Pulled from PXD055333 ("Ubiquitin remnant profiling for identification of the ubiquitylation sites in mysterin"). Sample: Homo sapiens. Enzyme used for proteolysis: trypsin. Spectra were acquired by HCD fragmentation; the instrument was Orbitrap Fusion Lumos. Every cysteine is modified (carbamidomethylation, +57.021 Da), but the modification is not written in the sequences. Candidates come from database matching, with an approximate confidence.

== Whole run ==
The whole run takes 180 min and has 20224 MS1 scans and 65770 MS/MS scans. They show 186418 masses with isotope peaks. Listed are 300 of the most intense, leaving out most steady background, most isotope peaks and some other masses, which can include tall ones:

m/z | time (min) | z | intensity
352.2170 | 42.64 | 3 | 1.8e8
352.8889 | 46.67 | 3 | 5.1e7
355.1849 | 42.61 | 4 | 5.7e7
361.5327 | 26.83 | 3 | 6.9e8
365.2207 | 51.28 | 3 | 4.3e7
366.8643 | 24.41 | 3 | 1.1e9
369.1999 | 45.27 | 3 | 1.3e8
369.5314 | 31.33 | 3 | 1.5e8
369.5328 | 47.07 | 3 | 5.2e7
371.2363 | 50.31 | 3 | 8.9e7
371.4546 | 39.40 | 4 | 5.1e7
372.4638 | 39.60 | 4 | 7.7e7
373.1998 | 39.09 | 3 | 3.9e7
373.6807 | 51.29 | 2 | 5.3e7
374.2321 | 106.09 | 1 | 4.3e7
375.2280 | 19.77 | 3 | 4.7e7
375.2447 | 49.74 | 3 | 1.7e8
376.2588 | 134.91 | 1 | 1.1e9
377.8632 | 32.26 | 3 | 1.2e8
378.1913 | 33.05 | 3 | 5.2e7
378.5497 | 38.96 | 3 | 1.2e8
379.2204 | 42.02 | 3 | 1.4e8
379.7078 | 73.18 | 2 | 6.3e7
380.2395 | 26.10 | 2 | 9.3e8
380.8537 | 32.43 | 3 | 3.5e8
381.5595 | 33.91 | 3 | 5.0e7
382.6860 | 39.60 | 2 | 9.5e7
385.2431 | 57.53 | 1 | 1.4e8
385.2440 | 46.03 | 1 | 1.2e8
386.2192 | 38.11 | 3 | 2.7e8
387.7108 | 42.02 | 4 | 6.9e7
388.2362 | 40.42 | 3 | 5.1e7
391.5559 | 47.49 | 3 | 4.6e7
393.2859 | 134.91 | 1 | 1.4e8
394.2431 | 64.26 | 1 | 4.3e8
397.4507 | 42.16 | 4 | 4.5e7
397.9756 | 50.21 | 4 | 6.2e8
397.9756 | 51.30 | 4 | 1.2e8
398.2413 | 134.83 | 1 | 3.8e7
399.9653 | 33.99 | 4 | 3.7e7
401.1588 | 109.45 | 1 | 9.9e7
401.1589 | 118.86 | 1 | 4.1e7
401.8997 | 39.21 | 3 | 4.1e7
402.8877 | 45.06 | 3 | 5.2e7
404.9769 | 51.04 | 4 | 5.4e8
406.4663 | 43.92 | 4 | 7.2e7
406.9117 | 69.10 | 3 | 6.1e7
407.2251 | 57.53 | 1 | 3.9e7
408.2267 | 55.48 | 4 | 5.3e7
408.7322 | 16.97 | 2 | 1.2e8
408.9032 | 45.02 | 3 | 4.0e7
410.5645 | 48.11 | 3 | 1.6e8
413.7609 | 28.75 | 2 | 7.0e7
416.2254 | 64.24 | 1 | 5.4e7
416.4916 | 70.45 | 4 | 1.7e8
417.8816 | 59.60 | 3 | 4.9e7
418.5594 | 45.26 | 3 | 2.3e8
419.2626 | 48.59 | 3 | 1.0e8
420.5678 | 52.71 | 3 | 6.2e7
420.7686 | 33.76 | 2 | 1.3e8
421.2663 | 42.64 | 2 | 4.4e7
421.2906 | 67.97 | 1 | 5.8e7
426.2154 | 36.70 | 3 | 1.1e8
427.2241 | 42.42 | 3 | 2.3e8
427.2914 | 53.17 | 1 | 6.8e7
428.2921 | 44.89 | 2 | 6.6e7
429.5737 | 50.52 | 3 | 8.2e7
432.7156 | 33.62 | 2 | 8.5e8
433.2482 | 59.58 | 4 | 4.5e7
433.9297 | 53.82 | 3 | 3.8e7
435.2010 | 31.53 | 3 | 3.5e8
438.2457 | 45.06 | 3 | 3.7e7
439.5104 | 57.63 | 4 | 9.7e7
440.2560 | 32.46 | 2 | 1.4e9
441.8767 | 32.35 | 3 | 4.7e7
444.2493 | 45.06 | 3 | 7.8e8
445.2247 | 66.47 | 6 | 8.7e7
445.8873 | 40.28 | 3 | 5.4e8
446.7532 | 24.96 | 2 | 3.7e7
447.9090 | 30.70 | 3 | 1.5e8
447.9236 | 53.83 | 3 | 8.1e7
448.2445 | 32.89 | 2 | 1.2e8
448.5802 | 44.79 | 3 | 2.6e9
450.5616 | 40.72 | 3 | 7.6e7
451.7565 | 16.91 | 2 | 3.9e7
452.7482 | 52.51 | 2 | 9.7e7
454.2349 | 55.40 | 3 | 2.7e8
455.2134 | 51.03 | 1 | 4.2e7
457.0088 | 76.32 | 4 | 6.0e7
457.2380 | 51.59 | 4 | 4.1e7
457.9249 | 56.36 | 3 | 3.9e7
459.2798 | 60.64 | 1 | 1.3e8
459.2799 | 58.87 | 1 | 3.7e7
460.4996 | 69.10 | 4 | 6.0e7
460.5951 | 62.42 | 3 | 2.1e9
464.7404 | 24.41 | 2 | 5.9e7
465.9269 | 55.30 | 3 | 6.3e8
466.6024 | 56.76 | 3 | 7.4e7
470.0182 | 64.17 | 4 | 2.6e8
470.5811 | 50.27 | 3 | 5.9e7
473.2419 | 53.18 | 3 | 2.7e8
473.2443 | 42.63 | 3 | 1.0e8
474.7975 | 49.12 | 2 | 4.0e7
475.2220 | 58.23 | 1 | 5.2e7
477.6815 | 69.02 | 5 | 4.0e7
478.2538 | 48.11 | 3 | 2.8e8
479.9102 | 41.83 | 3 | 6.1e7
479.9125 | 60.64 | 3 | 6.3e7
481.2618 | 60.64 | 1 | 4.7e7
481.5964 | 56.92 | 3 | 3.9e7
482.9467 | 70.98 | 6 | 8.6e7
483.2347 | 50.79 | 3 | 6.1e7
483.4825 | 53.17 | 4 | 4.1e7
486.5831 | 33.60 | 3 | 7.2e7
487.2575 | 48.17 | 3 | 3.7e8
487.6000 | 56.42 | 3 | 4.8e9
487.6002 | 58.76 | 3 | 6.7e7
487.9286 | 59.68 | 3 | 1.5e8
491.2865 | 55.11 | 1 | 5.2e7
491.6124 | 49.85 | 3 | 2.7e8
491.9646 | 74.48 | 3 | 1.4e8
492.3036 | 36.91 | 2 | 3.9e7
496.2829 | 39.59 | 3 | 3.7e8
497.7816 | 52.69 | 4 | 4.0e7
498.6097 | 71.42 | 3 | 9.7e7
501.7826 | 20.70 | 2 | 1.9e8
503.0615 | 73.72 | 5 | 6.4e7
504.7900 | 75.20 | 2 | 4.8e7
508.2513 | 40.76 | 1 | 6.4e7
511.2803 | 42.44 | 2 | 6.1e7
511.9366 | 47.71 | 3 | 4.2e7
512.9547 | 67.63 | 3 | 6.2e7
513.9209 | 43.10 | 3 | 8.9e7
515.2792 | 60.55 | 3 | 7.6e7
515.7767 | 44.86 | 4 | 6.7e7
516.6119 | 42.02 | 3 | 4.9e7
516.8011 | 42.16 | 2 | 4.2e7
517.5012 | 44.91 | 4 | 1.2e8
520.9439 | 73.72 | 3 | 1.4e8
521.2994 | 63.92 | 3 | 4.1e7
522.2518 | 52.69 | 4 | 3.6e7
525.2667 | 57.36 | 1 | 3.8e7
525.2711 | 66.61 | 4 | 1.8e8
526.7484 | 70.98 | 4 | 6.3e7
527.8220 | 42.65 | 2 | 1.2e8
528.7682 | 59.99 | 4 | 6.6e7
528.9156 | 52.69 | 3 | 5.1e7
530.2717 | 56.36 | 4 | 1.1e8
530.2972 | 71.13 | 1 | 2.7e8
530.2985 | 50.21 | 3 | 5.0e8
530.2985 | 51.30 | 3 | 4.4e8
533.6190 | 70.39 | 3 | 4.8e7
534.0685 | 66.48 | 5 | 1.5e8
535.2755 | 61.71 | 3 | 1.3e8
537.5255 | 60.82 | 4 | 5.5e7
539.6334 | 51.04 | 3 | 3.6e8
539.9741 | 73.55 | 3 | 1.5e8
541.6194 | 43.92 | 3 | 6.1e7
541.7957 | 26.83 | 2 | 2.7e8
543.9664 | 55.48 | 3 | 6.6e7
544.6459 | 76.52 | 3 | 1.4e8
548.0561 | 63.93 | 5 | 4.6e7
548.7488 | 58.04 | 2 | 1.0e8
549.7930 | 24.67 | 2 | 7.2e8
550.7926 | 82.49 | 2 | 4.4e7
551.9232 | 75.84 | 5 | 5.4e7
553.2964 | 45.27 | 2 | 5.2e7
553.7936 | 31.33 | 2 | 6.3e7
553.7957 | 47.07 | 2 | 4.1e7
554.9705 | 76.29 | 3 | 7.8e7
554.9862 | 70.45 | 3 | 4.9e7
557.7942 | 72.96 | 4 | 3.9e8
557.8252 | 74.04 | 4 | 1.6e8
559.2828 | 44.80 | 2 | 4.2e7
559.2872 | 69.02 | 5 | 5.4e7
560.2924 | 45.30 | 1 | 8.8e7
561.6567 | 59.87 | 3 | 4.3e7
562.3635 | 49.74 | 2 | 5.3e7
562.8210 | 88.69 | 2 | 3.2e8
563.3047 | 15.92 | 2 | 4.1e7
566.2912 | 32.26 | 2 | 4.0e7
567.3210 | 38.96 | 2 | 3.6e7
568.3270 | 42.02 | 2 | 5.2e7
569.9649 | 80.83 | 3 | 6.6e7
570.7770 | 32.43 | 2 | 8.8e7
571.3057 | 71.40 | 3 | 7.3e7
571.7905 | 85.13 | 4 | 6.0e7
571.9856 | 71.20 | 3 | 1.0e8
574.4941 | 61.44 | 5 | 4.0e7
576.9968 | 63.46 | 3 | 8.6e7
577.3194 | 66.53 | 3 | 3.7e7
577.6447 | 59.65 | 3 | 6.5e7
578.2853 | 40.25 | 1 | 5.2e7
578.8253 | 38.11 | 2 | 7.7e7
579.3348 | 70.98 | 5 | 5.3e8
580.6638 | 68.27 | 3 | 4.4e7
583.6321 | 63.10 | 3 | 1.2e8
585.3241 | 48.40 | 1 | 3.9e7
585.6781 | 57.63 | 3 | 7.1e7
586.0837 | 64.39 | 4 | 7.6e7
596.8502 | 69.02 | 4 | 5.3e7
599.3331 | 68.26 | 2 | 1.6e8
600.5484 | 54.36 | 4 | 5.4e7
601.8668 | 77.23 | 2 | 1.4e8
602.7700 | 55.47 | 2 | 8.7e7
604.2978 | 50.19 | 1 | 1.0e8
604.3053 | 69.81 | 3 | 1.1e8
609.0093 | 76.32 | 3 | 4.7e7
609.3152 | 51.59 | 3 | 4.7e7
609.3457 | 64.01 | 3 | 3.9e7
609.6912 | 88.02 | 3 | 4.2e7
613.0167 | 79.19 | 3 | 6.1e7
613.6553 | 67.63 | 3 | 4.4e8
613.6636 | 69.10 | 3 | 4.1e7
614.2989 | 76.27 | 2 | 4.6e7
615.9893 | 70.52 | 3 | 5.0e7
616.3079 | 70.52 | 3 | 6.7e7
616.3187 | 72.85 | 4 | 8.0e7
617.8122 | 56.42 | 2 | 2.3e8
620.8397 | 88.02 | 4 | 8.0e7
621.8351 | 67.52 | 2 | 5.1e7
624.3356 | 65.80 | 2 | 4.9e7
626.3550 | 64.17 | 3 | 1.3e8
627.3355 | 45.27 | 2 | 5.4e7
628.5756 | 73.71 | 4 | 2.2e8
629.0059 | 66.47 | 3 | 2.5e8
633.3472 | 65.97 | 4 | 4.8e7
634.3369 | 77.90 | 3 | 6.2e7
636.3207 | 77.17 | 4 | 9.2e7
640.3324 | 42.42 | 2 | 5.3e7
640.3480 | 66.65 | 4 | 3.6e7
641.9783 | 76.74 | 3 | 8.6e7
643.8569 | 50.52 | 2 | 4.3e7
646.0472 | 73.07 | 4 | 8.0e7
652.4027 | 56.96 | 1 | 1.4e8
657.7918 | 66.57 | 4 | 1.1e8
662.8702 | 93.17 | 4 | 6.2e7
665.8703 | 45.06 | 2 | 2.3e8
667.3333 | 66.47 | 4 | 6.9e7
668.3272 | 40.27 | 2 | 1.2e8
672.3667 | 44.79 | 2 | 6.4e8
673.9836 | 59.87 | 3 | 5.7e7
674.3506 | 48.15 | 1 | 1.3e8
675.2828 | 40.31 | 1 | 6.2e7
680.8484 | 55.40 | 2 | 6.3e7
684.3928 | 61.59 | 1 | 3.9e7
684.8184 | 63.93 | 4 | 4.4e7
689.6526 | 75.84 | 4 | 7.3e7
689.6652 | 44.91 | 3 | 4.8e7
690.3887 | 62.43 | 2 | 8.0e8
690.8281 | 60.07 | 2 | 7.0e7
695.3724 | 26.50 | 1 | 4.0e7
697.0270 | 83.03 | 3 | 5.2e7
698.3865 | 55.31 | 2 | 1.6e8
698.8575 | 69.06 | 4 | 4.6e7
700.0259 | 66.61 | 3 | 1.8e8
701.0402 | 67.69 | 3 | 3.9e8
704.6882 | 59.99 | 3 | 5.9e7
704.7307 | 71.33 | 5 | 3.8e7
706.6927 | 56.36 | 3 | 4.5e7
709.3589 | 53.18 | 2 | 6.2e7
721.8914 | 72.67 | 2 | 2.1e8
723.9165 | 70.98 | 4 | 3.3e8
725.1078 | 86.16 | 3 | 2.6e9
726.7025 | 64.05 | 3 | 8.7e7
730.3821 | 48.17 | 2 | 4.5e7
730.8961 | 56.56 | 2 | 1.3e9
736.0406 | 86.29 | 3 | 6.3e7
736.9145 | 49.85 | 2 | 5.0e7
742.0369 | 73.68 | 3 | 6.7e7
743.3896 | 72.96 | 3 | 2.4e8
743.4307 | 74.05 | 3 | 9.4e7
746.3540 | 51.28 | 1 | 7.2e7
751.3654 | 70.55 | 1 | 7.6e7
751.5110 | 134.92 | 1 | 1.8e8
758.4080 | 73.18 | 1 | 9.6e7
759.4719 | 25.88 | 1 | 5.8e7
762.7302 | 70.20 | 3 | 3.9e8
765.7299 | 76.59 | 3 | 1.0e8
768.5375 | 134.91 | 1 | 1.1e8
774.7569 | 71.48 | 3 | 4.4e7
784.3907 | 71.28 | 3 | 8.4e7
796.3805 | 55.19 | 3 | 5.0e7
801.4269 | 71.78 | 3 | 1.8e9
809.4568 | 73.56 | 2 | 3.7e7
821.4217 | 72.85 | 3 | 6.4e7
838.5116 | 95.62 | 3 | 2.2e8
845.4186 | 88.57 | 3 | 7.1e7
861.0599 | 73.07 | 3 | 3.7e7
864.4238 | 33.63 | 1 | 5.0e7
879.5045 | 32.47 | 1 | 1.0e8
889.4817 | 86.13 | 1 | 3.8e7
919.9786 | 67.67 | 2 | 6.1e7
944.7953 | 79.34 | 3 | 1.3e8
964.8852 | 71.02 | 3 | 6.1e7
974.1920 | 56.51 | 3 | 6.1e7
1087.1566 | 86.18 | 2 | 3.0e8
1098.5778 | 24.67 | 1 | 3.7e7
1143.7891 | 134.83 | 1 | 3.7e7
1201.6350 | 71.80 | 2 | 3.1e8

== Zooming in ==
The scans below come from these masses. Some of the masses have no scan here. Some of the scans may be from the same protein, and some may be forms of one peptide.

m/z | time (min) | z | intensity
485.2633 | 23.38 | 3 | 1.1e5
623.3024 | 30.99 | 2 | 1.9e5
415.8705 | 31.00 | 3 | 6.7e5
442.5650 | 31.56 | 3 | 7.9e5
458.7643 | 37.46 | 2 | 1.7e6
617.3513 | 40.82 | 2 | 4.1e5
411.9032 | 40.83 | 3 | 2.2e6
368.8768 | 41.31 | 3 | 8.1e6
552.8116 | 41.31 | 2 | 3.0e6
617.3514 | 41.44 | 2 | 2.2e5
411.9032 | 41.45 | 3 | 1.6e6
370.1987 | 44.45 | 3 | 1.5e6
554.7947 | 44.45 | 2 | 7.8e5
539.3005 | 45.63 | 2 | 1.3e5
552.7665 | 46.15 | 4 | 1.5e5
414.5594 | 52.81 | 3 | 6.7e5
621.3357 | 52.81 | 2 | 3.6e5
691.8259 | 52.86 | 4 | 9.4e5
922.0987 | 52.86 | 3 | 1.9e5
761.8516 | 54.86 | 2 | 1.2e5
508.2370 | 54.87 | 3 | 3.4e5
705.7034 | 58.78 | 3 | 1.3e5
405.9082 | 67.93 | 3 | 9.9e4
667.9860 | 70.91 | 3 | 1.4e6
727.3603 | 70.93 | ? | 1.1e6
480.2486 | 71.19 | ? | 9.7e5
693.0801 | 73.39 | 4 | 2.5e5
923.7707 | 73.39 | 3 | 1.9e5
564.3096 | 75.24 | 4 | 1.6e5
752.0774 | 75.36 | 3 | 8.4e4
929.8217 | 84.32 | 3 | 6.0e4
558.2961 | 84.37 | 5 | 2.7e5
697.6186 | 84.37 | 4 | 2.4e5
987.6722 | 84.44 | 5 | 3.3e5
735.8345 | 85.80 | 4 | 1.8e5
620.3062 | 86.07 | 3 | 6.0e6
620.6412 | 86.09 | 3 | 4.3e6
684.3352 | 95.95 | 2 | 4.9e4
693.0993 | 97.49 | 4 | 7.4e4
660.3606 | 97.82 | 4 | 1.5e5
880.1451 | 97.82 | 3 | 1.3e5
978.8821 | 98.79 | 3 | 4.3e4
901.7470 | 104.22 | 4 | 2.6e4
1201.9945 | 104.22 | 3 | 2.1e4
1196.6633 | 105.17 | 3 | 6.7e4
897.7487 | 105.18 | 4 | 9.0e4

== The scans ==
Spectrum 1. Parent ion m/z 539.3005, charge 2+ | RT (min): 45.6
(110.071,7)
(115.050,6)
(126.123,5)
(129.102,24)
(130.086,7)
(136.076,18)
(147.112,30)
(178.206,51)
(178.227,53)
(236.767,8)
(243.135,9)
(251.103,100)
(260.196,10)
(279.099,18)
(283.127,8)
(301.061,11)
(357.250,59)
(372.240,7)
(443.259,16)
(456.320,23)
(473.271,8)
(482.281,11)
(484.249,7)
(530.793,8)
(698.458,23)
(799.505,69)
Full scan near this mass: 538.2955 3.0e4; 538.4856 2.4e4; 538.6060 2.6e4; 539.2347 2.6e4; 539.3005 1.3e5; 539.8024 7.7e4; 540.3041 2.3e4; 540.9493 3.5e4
Match: DYTK(+114.04)VPIK
ID confidence: high, 99%
What each peak is:
147.112 → y1
260.196 → y2
357.250 → y3
456.320 → y4
698.458 → y5
799.505 → y6
279.099 → b2
129.102 → y1-H2O
130.086 → y1-NH3
473.271 → y7-NH3²⁺
251.103 → a2
530.793 → parent-NH3²⁺
443.259 → int TK(+114.04)V
136.076 → Imm-Y

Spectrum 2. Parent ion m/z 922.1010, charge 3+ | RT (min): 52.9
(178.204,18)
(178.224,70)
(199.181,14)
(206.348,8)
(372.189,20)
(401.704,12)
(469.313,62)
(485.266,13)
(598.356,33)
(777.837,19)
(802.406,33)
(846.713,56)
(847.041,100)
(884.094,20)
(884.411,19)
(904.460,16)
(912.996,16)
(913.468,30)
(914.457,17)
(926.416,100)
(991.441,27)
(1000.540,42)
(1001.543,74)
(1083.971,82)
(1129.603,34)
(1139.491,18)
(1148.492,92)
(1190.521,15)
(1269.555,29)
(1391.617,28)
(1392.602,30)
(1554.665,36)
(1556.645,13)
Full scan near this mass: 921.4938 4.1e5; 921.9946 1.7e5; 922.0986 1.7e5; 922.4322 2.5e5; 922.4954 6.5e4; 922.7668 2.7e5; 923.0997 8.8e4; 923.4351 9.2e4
Match: LLK(+114.04)EGEEPTVYSDEEEPKDESAR
ID confidence: fairly high, 90%
What each peak is:
802.406 → y7
401.704 → y7²⁺
1391.617 → y12
1554.665 → y13
777.837 → y13²⁺
926.416 → y16²⁺
1083.971 → y19²⁺
1148.492 → y20²⁺
1269.555 → y21²⁺
846.713 → y21³⁺
469.313 → b3
598.356 → b4
913.468 → b7
1139.491 → y20-H2O²⁺
199.181 → a2
372.189 → int K(+114.04)E
847.041 → y21³⁺ M+1

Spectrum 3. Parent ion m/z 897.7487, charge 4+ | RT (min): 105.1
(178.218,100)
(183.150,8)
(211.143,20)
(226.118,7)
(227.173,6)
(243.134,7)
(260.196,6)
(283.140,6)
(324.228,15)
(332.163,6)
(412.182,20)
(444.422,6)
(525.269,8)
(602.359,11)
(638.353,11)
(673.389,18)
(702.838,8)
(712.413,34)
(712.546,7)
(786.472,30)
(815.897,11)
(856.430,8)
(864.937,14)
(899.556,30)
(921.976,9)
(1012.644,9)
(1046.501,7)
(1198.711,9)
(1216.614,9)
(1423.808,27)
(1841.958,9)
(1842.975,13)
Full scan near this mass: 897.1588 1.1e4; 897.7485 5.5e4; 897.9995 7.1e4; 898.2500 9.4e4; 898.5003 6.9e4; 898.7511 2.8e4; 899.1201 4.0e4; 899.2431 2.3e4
Match: TMVSQQEK(+114.04)GIEGVQVIPLIPGAGEIIIADNIIK
ID confidence: fairly high, 90%
What each peak is:
260.196 → y2
602.359 → y5
673.389 → y6
786.472 → y7
899.556 → y8
1012.644 → y9
1198.711 → y11
1423.808 → y14
712.413 → y14²⁺
332.163 → b3
1046.501 → b8
1216.614 → b10
864.937 → b15²⁺
1841.958 → b16
856.430 → b15-NH3²⁺
183.150 → int IP-CO
211.143 → int IP
226.118 → int PGA
243.134 → int IE
283.140 → int PGAG
324.228 → int IPL
412.182 → int PGAGE
525.269 → int PGAGEI
1842.975 → b16 M+1

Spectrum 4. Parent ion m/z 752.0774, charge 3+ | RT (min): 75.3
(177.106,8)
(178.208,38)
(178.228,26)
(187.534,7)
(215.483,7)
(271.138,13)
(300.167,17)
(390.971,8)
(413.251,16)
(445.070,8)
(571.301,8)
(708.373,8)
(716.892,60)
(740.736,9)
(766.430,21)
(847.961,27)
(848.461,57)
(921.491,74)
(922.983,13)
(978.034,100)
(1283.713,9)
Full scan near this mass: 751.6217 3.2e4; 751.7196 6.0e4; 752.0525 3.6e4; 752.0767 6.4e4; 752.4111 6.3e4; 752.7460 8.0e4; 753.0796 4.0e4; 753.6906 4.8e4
Match: GK(+114.04)LFYVPQRPYMTLGTLR
ID confidence: fairly high, 90%
What each peak is:
716.892 → y12²⁺
766.430 → y13²⁺
847.961 → y14²⁺
921.491 → y15²⁺
978.034 → y16²⁺
300.167 → b2
413.251 → b3
708.373 → y12-NH3²⁺

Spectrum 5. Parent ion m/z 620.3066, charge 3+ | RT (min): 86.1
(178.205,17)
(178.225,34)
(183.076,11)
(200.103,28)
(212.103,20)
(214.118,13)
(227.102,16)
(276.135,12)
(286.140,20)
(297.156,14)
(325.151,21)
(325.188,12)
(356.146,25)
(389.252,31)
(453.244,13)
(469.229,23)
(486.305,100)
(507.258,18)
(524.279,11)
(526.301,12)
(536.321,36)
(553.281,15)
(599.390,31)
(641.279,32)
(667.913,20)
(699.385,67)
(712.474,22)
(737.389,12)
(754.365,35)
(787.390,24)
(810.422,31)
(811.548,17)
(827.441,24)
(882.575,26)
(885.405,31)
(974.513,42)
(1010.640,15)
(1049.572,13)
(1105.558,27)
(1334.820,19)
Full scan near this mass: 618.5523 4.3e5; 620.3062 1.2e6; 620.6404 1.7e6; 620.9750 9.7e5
Match: LGDPEELMFQYFK(+114.04)K
ID confidence: high, 98%
What each peak is:
389.252 → y2
536.321 → y3
699.385 → y4
827.441 → y5
974.513 → y6
1105.558 → y7
553.281 → y7²⁺
787.390 → y11²⁺
286.140 → b3
641.279 → b6
754.365 → b7
885.405 → b8
810.422 → y5-NH3
227.102 → int PE
276.135 → int FQ
356.146 → int PEE
469.229 → int PEEL

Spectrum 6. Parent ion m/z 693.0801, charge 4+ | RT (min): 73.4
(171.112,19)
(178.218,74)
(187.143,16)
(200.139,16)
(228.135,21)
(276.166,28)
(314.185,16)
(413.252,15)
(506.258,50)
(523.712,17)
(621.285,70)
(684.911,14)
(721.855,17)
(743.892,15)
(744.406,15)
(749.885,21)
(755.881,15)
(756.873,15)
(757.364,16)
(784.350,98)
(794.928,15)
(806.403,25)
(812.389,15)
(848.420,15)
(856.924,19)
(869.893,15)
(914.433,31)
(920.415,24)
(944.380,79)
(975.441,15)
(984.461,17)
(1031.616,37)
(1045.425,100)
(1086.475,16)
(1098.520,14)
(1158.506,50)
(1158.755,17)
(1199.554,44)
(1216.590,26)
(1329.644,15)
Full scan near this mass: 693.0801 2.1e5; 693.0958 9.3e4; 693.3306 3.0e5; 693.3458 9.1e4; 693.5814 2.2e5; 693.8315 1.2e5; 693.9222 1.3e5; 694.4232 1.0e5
Match: TPVDRDTEDGLK(+114.04)AVITCYDTETR
ID confidence: high, 99%
What each peak is:
276.166 → y2
506.258 → y4
621.285 → y5
784.350 → y6
944.380 → y7
1045.425 → y8
1158.506 → y9
914.433 → b8
1086.475 → b10
1199.554 → b11
756.873 → b13²⁺
806.403 → b14²⁺
171.112 → a2
314.185 → int K(+114.04)A
413.252 → int GLK(+114.04)

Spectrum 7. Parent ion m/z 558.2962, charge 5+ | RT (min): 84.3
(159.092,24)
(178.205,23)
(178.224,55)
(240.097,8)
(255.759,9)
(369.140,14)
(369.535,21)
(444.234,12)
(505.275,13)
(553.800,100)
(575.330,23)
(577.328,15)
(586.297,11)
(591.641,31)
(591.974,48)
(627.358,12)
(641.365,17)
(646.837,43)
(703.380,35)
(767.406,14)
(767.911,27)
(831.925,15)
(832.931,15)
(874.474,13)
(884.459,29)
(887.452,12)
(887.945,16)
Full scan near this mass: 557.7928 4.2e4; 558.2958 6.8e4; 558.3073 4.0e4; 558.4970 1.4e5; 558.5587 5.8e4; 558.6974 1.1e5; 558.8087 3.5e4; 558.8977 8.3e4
Match: AK(+114.04)VLDWGLQEQLWPHMEALRPR
ID confidence: fairly high, 90%
What each peak is:
505.275 → y8²⁺
553.800 → y9²⁺
369.535 → y9³⁺
646.837 → y10²⁺
703.380 → y11²⁺
767.406 → y12²⁺
831.925 → y13²⁺
641.365 → b5
884.459 → b7
887.452 → y14-NH3²⁺
832.931 → b13-NH3²⁺
159.092 → Imm-W

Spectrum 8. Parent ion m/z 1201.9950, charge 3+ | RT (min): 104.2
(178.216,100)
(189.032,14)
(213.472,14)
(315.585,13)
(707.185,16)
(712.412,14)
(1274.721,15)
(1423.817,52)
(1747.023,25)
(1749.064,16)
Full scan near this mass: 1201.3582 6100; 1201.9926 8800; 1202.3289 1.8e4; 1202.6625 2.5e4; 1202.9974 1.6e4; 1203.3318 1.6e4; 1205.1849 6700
Match: TM(+15.99)VSQQEK(+114.04)GIEGVQVIPLIPGAGEIIIADNIIK
ID confidence: low, 60%
What each peak is:
1423.817 → y14
712.412 → y14²⁺
1747.023 → y17

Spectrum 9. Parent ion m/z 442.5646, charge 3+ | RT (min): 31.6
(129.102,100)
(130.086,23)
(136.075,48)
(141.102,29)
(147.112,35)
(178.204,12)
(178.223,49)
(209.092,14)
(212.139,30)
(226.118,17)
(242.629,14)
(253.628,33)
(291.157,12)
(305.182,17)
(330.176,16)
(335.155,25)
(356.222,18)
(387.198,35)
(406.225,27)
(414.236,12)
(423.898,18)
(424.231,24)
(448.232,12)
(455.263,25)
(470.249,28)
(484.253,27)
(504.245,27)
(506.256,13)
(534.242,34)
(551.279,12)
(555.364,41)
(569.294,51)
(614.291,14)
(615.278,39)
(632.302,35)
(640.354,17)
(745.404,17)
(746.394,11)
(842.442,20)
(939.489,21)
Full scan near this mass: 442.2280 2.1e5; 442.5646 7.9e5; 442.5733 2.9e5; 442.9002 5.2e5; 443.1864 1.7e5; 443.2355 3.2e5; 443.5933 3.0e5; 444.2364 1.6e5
Match: SGK(+114.04)PPLQNNEK
ID confidence: high, 99%
What each peak is:
147.112 → y1
504.245 → y4
632.302 → y5
842.442 → y7
939.489 → y8
470.249 → y8²⁺
387.198 → b3
484.253 → b4
242.629 → b4²⁺
291.157 → b5²⁺
129.102 → y1-H2O
130.086 → y1-NH3
614.291 → y5-H2O
615.278 → y5-NH3

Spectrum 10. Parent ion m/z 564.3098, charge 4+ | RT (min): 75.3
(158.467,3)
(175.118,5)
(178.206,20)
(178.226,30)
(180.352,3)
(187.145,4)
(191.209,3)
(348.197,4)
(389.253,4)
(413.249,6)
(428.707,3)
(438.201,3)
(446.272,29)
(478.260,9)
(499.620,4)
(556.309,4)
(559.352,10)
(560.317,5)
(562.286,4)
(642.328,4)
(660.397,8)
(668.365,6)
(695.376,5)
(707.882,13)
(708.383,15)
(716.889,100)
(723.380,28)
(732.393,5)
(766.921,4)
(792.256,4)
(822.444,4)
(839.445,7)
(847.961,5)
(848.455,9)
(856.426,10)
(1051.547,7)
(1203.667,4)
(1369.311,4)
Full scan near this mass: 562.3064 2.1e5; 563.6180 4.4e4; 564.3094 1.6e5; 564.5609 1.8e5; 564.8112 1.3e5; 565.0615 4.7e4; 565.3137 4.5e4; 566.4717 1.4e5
Same neutral mass as scan 4, in a different charge state and at about the same time. The peaks in common include that scan's b3, y12²⁺ and y14²⁺.
Match: GK(+114.04)LFYVPQRPYMTLGTLR
ID confidence: high, 99%
What each peak is:
175.118 → y1
389.253 → y3
446.272 → y4
559.352 → y5
660.397 → y6
1051.547 → y9
668.365 → y11²⁺
716.889 → y12²⁺
478.260 → y12³⁺
847.961 → y14²⁺
413.249 → b3
560.317 → b4
723.380 → b5
822.444 → b6
1203.667 → b9
732.393 → b11²⁺
707.882 → y12-H2O²⁺
708.383 → y12-NH3²⁺
839.445 → b13-H2O²⁺
848.455 → y14²⁺ M+1

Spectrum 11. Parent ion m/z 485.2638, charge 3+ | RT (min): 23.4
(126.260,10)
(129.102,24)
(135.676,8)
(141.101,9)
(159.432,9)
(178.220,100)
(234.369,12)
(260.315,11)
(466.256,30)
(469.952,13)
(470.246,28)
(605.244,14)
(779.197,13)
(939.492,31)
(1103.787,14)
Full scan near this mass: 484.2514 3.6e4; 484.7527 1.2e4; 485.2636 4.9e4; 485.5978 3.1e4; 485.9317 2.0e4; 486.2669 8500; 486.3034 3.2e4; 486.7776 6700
Match: K(+114.04)SGKPPLQNNEK
ID confidence: very low, 35%
Other candidates: KSGK(+114.04)PPLQNNEK [very low, 25%]
These differ only in where the modification sits.
What each peak is for the leading candidate:
939.492 → y8
470.246 → y8²⁺
129.102 → y1-H2O

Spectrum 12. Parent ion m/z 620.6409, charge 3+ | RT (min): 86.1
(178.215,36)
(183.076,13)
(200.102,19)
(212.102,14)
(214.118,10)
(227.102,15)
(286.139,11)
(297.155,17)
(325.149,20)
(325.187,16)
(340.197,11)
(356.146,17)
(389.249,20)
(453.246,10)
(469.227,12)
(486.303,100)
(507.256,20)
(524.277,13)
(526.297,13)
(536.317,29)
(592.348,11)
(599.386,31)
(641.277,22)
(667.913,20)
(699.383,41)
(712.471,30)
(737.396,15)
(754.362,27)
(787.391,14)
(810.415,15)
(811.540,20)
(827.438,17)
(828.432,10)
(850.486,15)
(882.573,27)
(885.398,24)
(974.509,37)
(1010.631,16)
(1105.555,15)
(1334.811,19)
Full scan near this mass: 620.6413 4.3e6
Match: LGDPEELMFQYFK(+114.04)K picked at isotope +1
ID confidence: high, 98%
What each peak is:
389.249 → y2
536.317 → y3
699.383 → y4
827.438 → y5
974.509 → y6
1105.555 → y7
787.391 → y11²⁺
286.139 → b3
641.277 → b6
754.362 → b7
885.398 → b8
810.415 → y5-NH3
356.146 → int PEE
469.227 → int PEEL

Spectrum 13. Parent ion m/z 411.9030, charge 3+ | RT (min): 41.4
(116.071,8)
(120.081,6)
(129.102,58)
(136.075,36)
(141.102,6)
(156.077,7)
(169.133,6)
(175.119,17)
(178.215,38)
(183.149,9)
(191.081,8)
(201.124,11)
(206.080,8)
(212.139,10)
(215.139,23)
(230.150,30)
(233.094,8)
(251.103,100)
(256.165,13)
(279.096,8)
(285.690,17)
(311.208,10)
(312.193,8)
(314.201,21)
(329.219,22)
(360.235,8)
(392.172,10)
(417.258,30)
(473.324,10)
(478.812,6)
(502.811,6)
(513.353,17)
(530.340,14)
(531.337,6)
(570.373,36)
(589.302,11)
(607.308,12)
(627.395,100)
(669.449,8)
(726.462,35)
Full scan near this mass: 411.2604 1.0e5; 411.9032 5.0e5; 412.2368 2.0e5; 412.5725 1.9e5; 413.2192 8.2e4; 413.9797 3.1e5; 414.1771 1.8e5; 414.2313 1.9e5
Match: DYTKVPIK(+114.04)R
ID confidence: high, 99%
What each peak is:
175.119 → y1
417.258 → y2
530.340 → y3
627.395 → y4
314.201 → y4²⁺
726.462 → y5
279.096 → b2
607.308 → b5
589.302 → b5-H2O
251.103 → a2
212.139 → int TK-H2O
230.150 → int TK
311.208 → int TKV-H2O
329.219 → int TKV
136.075 → Imm-Y

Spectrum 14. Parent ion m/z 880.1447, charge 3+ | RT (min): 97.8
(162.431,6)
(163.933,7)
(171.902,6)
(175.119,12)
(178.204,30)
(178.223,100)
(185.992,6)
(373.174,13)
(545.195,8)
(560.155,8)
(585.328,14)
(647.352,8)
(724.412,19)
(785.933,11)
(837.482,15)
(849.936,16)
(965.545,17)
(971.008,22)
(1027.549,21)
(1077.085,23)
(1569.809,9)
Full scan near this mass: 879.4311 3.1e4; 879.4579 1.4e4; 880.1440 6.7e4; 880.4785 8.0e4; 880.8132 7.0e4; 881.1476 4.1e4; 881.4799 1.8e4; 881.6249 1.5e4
Match: GISDLVLK(+114.04)EYLDNVQLGHILER
ID confidence: high, 99%
What each peak is:
175.119 → y1
724.412 → y6
837.482 → y7
965.545 → y8
647.352 → y11²⁺
1569.809 → y13
849.936 → y14²⁺
971.008 → y15²⁺
1027.549 → y16²⁺
1077.085 → y17²⁺
373.174 → b4
585.328 → b6

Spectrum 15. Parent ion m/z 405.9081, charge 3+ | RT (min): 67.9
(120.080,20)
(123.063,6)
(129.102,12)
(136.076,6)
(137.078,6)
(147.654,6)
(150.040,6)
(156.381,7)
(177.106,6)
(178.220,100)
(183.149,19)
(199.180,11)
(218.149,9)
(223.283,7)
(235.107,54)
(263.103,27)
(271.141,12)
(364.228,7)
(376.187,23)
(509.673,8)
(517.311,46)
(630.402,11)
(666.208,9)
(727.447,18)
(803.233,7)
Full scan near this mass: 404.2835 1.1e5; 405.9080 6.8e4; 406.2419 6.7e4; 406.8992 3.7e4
Match: DFLIPIGK(+114.04)AK
ID confidence: high, 99%
What each peak is:
218.149 → y2
517.311 → y4
727.447 → y6
364.228 → y6²⁺
263.103 → b2
376.187 → b3
129.102 → y1-H2O
235.107 → a2
120.080 → Imm-F

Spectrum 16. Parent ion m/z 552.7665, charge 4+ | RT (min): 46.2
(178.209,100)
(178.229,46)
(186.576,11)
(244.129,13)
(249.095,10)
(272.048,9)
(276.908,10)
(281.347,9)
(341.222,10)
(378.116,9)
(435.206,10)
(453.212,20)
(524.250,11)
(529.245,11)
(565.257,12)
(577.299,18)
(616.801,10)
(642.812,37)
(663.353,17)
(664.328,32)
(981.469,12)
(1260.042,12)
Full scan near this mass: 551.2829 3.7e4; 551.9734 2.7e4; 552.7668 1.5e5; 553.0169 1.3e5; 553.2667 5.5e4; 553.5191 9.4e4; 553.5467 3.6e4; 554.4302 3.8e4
Match: HEVSPLPCHAVGPYSCK(+114.04)R
ID confidence: fairly high, 90%
What each peak is:
577.299 → y3
664.328 → y4
981.469 → y7
453.212 → b4
663.353 → b6
529.245 → b9²⁺
642.812 → b12²⁺
249.095 → b2-H2O
435.206 → b4-H2O
565.257 → int PCHAV

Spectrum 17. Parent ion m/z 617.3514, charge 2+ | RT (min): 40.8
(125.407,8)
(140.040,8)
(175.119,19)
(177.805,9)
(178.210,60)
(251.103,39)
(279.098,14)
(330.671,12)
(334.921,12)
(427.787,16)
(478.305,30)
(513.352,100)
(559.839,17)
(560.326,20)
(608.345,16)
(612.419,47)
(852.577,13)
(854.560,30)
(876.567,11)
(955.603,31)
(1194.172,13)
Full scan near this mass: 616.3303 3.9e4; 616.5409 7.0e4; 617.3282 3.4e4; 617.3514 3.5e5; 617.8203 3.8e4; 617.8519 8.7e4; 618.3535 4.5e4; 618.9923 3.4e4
Compared with scan 1, this peptide measures about 156.10 Da heavier. The peaks in common include scan 1's b2. Moved by the same mass: that scan's y3 to 513.352 (y4 here), y4 to 612.419 (y5 here), y5 to 854.560 (y6 here), y6 to 955.603 (y7 here).
Match: DYTK(+114.04)VPIKR
ID confidence: high, 99%
What each peak is:
175.119 → y1
513.352 → y4
612.419 → y5
854.560 → y6
427.787 → y6²⁺
955.603 → y7
478.305 → y7²⁺
559.839 → y8²⁺
279.098 → b2
251.103 → a2
608.345 → parent-H2O²⁺

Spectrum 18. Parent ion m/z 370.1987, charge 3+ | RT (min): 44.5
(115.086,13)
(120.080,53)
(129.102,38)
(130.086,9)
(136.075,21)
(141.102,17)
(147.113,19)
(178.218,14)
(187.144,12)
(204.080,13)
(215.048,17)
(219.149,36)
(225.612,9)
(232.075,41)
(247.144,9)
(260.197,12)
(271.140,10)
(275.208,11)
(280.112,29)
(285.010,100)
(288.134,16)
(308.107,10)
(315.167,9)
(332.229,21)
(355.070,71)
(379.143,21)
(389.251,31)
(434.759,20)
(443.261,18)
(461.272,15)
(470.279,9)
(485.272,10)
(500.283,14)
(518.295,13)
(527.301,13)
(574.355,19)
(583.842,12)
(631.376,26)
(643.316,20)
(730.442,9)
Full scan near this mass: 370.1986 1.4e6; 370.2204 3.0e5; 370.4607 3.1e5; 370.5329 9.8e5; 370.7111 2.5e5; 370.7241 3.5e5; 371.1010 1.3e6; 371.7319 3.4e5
Match: ACFVLEK(+114.04)K
ID confidence: high, 99%
What each peak is:
147.113 → y1
389.251 → y2
518.295 → y3
631.376 → y4
730.442 → y5
232.075 → b2
379.143 → b3
129.102 → y1-H2O
130.086 → y1-NH3
500.283 → y3-H2O
204.080 → a2
485.272 → int LEK(+114.04)
120.080 → Imm-F

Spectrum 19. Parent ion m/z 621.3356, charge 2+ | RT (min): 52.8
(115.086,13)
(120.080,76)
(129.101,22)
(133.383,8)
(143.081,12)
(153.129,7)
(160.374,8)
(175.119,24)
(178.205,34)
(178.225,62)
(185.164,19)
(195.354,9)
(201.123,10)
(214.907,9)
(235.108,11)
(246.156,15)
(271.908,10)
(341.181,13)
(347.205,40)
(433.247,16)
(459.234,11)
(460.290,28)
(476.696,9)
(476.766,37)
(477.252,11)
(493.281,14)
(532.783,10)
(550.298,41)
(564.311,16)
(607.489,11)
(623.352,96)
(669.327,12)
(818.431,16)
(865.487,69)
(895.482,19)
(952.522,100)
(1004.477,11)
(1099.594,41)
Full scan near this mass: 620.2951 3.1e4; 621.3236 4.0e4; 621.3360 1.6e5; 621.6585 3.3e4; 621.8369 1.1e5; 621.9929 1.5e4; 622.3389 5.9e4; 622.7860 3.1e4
Match: AAFSK(+114.04)YLTAR
ID confidence: high, 99%
What each peak is:
175.119 → y1
246.156 → y2
347.205 → y3
460.290 → y4
623.352 → y5
865.487 → y6
433.247 → y6²⁺
952.522 → y7
476.766 → y7²⁺
1099.594 → y8
550.298 → y8²⁺
143.081 → b2
895.482 → b7
115.086 → a2
235.108 → int FS
120.080 → Imm-F

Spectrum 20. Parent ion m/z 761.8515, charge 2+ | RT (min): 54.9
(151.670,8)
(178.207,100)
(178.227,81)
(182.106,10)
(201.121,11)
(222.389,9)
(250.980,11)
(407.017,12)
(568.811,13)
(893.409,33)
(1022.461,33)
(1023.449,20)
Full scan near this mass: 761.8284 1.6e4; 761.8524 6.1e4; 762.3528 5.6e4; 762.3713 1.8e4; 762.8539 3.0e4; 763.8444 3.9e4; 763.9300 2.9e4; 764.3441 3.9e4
Match: SLNWEEMEK(+114.04)SR
ID confidence: fairly high, 90%
What each peak is:
893.409 → y6
1022.461 → y7
201.121 → b2

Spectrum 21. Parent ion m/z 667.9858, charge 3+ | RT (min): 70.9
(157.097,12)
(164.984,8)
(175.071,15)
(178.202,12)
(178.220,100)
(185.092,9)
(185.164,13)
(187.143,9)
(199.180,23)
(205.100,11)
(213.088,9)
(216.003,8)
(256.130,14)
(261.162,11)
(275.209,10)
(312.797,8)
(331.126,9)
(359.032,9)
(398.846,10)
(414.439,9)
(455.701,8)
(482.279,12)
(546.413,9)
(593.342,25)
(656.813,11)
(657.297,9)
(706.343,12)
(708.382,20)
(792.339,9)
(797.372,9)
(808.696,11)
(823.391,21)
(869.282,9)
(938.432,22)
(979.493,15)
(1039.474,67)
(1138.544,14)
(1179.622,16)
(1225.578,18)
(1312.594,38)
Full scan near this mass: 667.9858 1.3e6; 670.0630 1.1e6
Match: DSQFLVSSVTDDDFGK(+114.04)K
ID confidence: low, 55%
Other candidates: DSQFLVSSVTDDDFGKK(+114.04) [low, 45%]
These differ only in where the modification sits.
What each peak is for the leading candidate:
593.342 → y4
708.382 → y5
823.391 → y6
938.432 → y7
1039.474 → y8
1138.544 → y9
1225.578 → y10
1312.594 → y11
656.813 → y11²⁺
706.343 → y12²⁺
331.126 → b3
175.071 → a2

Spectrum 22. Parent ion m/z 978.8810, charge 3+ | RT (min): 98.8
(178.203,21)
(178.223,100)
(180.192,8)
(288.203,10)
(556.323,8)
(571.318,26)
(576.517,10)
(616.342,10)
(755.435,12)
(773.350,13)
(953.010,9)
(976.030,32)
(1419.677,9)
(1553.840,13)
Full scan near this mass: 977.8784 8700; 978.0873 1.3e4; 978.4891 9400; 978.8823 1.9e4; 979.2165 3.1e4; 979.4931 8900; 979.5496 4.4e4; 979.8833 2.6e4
Match: FINQLLGVVPLSTPTEDK(+114.04)LALPADIR
ID confidence: low, 60%
What each peak is:
288.203 → y2
571.318 → y5
755.435 → y7
976.030 → y17²⁺
616.342 → b5

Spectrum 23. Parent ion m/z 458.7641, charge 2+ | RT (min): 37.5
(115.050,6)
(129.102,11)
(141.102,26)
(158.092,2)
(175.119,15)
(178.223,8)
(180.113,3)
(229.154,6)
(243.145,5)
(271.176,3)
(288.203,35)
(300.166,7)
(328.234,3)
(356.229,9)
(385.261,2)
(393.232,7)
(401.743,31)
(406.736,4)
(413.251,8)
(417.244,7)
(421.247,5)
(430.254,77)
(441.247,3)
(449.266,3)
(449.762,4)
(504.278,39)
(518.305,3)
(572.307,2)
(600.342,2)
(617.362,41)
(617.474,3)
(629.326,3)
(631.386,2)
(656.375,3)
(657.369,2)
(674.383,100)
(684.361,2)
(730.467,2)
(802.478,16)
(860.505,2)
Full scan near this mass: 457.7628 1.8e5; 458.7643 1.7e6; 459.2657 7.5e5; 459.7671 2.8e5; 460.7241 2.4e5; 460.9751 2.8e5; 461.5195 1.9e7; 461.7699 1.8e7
Match: K(+114.04)GLSELR
ID confidence: high, 99%
What each peak is:
175.119 → y1
288.203 → y2
417.244 → y3
504.278 → y4
617.362 → y5
674.383 → y6
300.166 → b2
413.251 → b3
629.326 → b5
158.092 → y1-NH3
271.176 → y2-NH3
656.375 → y6-H2O
449.762 → parent-H2O²⁺

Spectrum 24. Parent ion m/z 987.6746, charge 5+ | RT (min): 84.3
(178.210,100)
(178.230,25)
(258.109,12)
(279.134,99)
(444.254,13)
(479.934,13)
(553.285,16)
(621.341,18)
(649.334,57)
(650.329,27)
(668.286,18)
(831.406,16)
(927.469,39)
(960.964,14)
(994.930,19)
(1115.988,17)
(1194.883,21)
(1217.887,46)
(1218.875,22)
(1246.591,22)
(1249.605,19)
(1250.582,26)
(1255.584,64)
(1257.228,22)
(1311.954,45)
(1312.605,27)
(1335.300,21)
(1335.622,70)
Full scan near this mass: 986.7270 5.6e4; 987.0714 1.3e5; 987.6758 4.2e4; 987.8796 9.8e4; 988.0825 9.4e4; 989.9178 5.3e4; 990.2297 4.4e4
Match: no confident match

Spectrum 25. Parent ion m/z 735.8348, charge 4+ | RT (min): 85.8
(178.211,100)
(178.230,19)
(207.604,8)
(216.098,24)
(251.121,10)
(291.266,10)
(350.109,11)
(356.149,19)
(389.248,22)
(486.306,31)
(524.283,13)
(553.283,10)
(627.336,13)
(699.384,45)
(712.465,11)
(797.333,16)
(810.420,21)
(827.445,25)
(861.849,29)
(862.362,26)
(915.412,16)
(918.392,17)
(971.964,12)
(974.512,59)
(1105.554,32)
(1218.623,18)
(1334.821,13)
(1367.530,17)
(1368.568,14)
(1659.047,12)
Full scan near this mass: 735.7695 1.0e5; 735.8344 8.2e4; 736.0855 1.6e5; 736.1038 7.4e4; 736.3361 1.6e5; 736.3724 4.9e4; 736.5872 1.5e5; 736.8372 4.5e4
Compared with scan 5, this peptide measures about 1081.41 Da heavier. The peaks in common include that scan's y2, y4, y5, y6, y7 and y7²⁺. Moved by the same mass: that scan's b3 to 1367.530 (b12 here).
Match: SQGCNDEYKLGDPEELMFQYFK(+114.04)K
ID confidence: fairly high, 90%
What each peak is:
389.248 → y2
699.384 → y4
827.445 → y5
974.512 → y6
1105.554 → y7
553.283 → y7²⁺
1218.623 → y8
216.098 → b2
1367.530 → b12
797.333 → b14²⁺
861.849 → b15²⁺
918.392 → b16²⁺
810.420 → y5-NH3

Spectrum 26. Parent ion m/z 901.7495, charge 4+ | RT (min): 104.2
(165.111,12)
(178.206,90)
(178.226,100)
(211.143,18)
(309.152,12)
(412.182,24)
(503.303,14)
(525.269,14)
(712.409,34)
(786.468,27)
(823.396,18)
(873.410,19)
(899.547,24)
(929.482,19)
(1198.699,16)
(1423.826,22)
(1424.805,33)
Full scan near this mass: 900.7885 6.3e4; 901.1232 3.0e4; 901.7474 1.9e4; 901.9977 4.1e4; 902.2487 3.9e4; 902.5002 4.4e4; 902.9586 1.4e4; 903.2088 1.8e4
Relative to scan 3, the neutral mass is about 16.00 Da heavier. The peaks in common include that scan's y7, y8, y11, y14 and y14²⁺.
Match: TM(+15.99)VSQQEK(+114.04)GIEGVQVIPLIPGAGEIIIADNIIK
ID confidence: low, 60%
What each peak is:
786.468 → y7
899.547 → y8
1198.699 → y11
1423.826 → y14
712.409 → y14²⁺
823.396 → b14²⁺
929.482 → b16²⁺
412.182 → int PGAGE
525.269 → int PGAGEI

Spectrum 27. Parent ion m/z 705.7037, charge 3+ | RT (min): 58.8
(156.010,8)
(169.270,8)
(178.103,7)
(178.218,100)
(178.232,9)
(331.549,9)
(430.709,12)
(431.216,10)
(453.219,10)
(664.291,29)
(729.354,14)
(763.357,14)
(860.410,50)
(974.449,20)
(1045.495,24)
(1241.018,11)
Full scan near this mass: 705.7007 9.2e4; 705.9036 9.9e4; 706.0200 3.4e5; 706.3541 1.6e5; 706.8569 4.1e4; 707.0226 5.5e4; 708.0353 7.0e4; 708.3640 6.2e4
Match: no reliable match

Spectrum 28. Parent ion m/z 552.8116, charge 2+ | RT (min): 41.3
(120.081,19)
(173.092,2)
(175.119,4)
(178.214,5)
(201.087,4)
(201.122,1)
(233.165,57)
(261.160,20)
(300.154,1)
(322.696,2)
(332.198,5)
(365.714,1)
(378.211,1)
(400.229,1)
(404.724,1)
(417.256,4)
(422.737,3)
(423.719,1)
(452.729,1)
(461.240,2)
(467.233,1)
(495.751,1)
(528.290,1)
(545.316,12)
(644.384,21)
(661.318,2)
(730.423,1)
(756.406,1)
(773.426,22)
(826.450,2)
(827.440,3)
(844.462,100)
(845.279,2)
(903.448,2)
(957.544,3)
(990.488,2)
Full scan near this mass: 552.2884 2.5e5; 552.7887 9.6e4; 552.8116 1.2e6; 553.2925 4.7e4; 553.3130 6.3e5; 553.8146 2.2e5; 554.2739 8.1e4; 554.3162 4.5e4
Match: FIAEVQK(+114.04)R
ID confidence: high, 99%
What each peak is:
175.119 → y1
417.256 → y2
545.316 → y3
644.384 → y4
322.696 → y4²⁺
773.426 → y5
844.462 → y6
422.737 → y6²⁺
957.544 → y7
261.160 → b2
332.198 → b3
461.240 → b4
400.229 → y2-NH3
528.290 → y3-NH3
756.406 → y5-NH3
378.211 → y5-H2O²⁺
826.450 → y6-H2O
827.440 → y6-NH3
233.165 → a2
173.092 → int AE-CO
201.087 → int AE
300.154 → int AEV
120.081 → Imm-F

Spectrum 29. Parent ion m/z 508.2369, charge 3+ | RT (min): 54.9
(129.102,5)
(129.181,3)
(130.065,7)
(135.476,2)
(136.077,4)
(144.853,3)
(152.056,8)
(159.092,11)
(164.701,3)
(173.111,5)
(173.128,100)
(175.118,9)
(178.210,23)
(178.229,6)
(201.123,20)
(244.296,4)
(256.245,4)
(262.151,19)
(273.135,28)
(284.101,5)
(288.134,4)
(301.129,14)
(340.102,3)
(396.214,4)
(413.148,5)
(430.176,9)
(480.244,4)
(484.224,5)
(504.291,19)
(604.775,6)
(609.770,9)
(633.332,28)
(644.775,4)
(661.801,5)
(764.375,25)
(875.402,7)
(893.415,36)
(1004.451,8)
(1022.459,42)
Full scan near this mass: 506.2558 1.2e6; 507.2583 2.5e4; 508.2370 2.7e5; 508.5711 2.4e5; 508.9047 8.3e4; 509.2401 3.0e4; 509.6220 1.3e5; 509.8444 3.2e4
Same neutral mass as scan 20, in a different charge state and at about the same time. The peaks in common include scan 20's b2, y6 and y7.
Match: SLNWEEMEK(+114.04)SR
ID confidence: high, 99%
What each peak is:
175.118 → y1
262.151 → y2
504.291 → y3
633.332 → y4
764.375 → y5
893.415 → y6
1022.459 → y7
604.775 → y8²⁺
661.801 → y9²⁺
201.123 → b2
875.402 → y6-H2O
1004.451 → y7-H2O
484.224 → b4-NH3
173.128 → a2
273.135 → int NW-CO
301.129 → int NW
159.092 → Imm-W

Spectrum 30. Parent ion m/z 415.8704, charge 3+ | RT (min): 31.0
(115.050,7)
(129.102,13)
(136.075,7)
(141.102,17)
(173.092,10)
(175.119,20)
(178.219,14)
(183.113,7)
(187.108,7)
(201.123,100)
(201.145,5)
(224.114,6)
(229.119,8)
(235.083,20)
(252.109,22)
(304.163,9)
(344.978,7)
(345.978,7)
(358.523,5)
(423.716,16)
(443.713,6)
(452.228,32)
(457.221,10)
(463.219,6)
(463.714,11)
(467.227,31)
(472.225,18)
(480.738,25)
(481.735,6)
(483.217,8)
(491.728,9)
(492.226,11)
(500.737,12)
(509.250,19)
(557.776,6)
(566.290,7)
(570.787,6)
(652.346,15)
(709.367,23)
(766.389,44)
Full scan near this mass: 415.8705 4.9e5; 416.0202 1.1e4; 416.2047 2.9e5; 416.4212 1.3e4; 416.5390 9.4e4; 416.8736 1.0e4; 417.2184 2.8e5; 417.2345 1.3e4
Match: DLNHGK(+114.04)YER
ID confidence: high, 99%
What each peak is:
175.119 → y1
304.163 → y2
467.227 → y3
709.367 → y4
766.389 → y5
452.228 → y6²⁺
509.250 → y7²⁺
229.119 → b2
443.713 → y6-NH3²⁺
500.737 → y7-NH3²⁺
463.219 → b7-NH3²⁺
201.123 → a2
224.114 → int NH-CO
252.109 → int NH
136.075 → Imm-Y

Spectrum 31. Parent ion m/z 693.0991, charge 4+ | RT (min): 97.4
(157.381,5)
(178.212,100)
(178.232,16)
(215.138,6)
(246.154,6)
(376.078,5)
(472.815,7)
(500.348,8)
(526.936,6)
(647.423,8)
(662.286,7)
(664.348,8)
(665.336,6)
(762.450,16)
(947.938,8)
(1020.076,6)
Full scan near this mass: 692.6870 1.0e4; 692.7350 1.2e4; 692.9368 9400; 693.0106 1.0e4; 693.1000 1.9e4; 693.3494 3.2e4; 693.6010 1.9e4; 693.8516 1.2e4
Match: LTGGSFTMK(+114.04)YHDMPDVIDFLVLR
ID confidence: low, 60%
What each peak is:
500.348 → y4
647.423 → y5
762.450 → y6
215.138 → b2
947.938 → b16²⁺

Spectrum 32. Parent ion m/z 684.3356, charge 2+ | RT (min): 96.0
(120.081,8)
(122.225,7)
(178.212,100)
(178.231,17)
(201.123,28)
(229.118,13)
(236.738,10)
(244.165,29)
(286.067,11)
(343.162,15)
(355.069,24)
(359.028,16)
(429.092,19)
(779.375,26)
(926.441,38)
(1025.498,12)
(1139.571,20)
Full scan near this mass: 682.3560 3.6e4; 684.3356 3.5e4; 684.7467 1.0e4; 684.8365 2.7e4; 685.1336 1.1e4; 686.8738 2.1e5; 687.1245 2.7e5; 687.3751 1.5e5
Match: DLNVFFSWDPK
ID confidence: high, 99%
What each peak is:
244.165 → y2
779.375 → y6
926.441 → y7
1025.498 → y8
229.118 → b2
343.162 → b3
201.123 → a2
120.081 → Imm-F

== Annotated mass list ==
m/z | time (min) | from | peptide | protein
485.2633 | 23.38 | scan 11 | K(+114.04)SGKPPLQNNEK (only a guess) | ABCD3, if the peptide is right
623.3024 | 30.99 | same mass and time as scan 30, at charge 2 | DLNHGK(+114.04)YER | ABCD3
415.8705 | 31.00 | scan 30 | DLNHGK(+114.04)YER | ABCD3
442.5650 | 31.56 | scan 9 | SGK(+114.04)PPLQNNEK | ABCD3
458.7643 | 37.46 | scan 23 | K(+114.04)GLSELR | PHIP (or a close relative)
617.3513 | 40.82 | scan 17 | DYTK(+114.04)VPIKR | MAGED1
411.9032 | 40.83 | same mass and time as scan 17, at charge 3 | DYTK(+114.04)VPIKR | MAGED1
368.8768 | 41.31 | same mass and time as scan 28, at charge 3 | FIAEVQK(+114.04)R | MAGED1
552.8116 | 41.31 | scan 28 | FIAEVQK(+114.04)R | MAGED1
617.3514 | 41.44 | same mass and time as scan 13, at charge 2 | DYTKVPIK(+114.04)R | MAGED1
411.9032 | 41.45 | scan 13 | DYTKVPIK(+114.04)R | MAGED1
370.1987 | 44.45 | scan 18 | ACFVLEK(+114.04)K | MAGED1
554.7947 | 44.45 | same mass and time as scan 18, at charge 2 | ACFVLEK(+114.04)K | MAGED1
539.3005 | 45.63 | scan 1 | DYTK(+114.04)VPIK | MAGED1
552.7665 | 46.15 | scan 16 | HEVSPLPCHAVGPYSCK(+114.04)R | NFXL1
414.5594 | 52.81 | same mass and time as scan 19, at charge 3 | AAFSK(+114.04)YLTAR | ABCD3
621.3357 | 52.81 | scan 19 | AAFSK(+114.04)YLTAR | ABCD3
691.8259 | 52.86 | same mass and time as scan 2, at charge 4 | LLK(+114.04)EGEEPTVYSDEEEPKDESAR | PGRMC1
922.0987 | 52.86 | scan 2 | LLK(+114.04)EGEEPTVYSDEEEPKDESAR | PGRMC1
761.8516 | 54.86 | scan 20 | SLNWEEMEK(+114.04)SR | PSMG2
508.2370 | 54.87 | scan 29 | SLNWEEMEK(+114.04)SR | PSMG2
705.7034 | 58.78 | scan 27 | unassigned | -
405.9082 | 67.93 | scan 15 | DFLIPIGK(+114.04)AK | PDHB
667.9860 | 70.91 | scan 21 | DSQFLVSSVTDDDFGK(+114.04)K (site uncertain) | NFXL1
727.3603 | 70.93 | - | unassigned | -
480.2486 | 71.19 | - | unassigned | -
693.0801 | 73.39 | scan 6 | TPVDRDTEDGLK(+114.04)AVITCYDTETR | KLHL11
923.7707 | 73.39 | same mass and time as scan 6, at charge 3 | TPVDRDTEDGLK(+114.04)AVITCYDTETR | KLHL11
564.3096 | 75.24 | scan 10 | GK(+114.04)LFYVPQRPYMTLGTLR | ABCD3
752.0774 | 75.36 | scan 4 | GK(+114.04)LFYVPQRPYMTLGTLR | ABCD3
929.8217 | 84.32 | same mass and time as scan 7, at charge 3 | AK(+114.04)VLDWGLQEQLWPHMEALRPR | ISYNA1
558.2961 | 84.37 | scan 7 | AK(+114.04)VLDWGLQEQLWPHMEALRPR | ISYNA1
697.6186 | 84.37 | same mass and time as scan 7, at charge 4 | AK(+114.04)VLDWGLQEQLWPHMEALRPR | ISYNA1
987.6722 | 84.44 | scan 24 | unassigned | -
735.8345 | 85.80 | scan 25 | SQGCNDEYKLGDPEELMFQYFK(+114.04)K | NAA25
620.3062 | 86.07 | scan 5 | LGDPEELMFQYFK(+114.04)K | NAA25
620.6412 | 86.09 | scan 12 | LGDPEELMFQYFK(+114.04)K picked at isotope +1 | NAA25
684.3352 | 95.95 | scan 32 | DLNVFFSWDPK | NAA25
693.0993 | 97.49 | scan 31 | LTGGSFTMK(+114.04)YHDMPDVIDFLVLR (uncertain) | PHIP, if the peptide is right
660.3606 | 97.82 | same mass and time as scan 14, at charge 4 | GISDLVLK(+114.04)EYLDNVQLGHILER | ABCD3
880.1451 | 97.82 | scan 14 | GISDLVLK(+114.04)EYLDNVQLGHILER | ABCD3
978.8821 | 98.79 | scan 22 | FINQLLGVVPLSTPTEDK(+114.04)LALPADIR (uncertain) | NAA25, if the peptide is right
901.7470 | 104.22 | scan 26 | TM(+15.99)VSQQEK(+114.04)GIEGVQVIPLIPGAGEIIIADNIIK (uncertain) | ABCD3, if the peptide is right
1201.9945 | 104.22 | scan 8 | TM(+15.99)VSQQEK(+114.04)GIEGVQVIPLIPGAGEIIIADNIIK (uncertain) | ABCD3, if the peptide is right
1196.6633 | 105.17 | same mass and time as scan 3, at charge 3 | TMVSQQEK(+114.04)GIEGVQVIPLIPGAGEIIIADNIIK | ABCD3
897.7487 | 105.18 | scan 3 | TMVSQQEK(+114.04)GIEGVQVIPLIPGAGEIIIADNIIK | ABCD3

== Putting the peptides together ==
- Scans 1, 13, 17, 18 and 28: 4 peptides of Melanoma-associated antigen D1 (MAGED1, Q9Y5V3). These scans cover residues 486-494, 516-523 and 650-657 of its 778 residues.
- Scans 3, 4, 9, 10, 14, 19 and 30: 6 peptides of ATP-binding cassette sub-family D member 3 (ABCD3, P28288). These scans cover residues 2-11, 40-50, 400-441, 503-520 and 536-557 of its 659 residues. Scans 8, 11 and 26 may belong here too.
- Scans 5, 12, 25 and 32: 3 peptides of N-alpha-acetyltransferase 25, NatB auxiliary subunit (NAA25, Q14CX7). These scans cover residues 336-358 and 657-667 of its 972 residues. Scan 22 may belong here too.
- Scans 16 and 21: 2 peptides of NF-X1-type zinc finger protein NFXL1 (NFXL1, Q6ZNB6). These scans cover residues 194-210 and 645-662 of its 911 residues.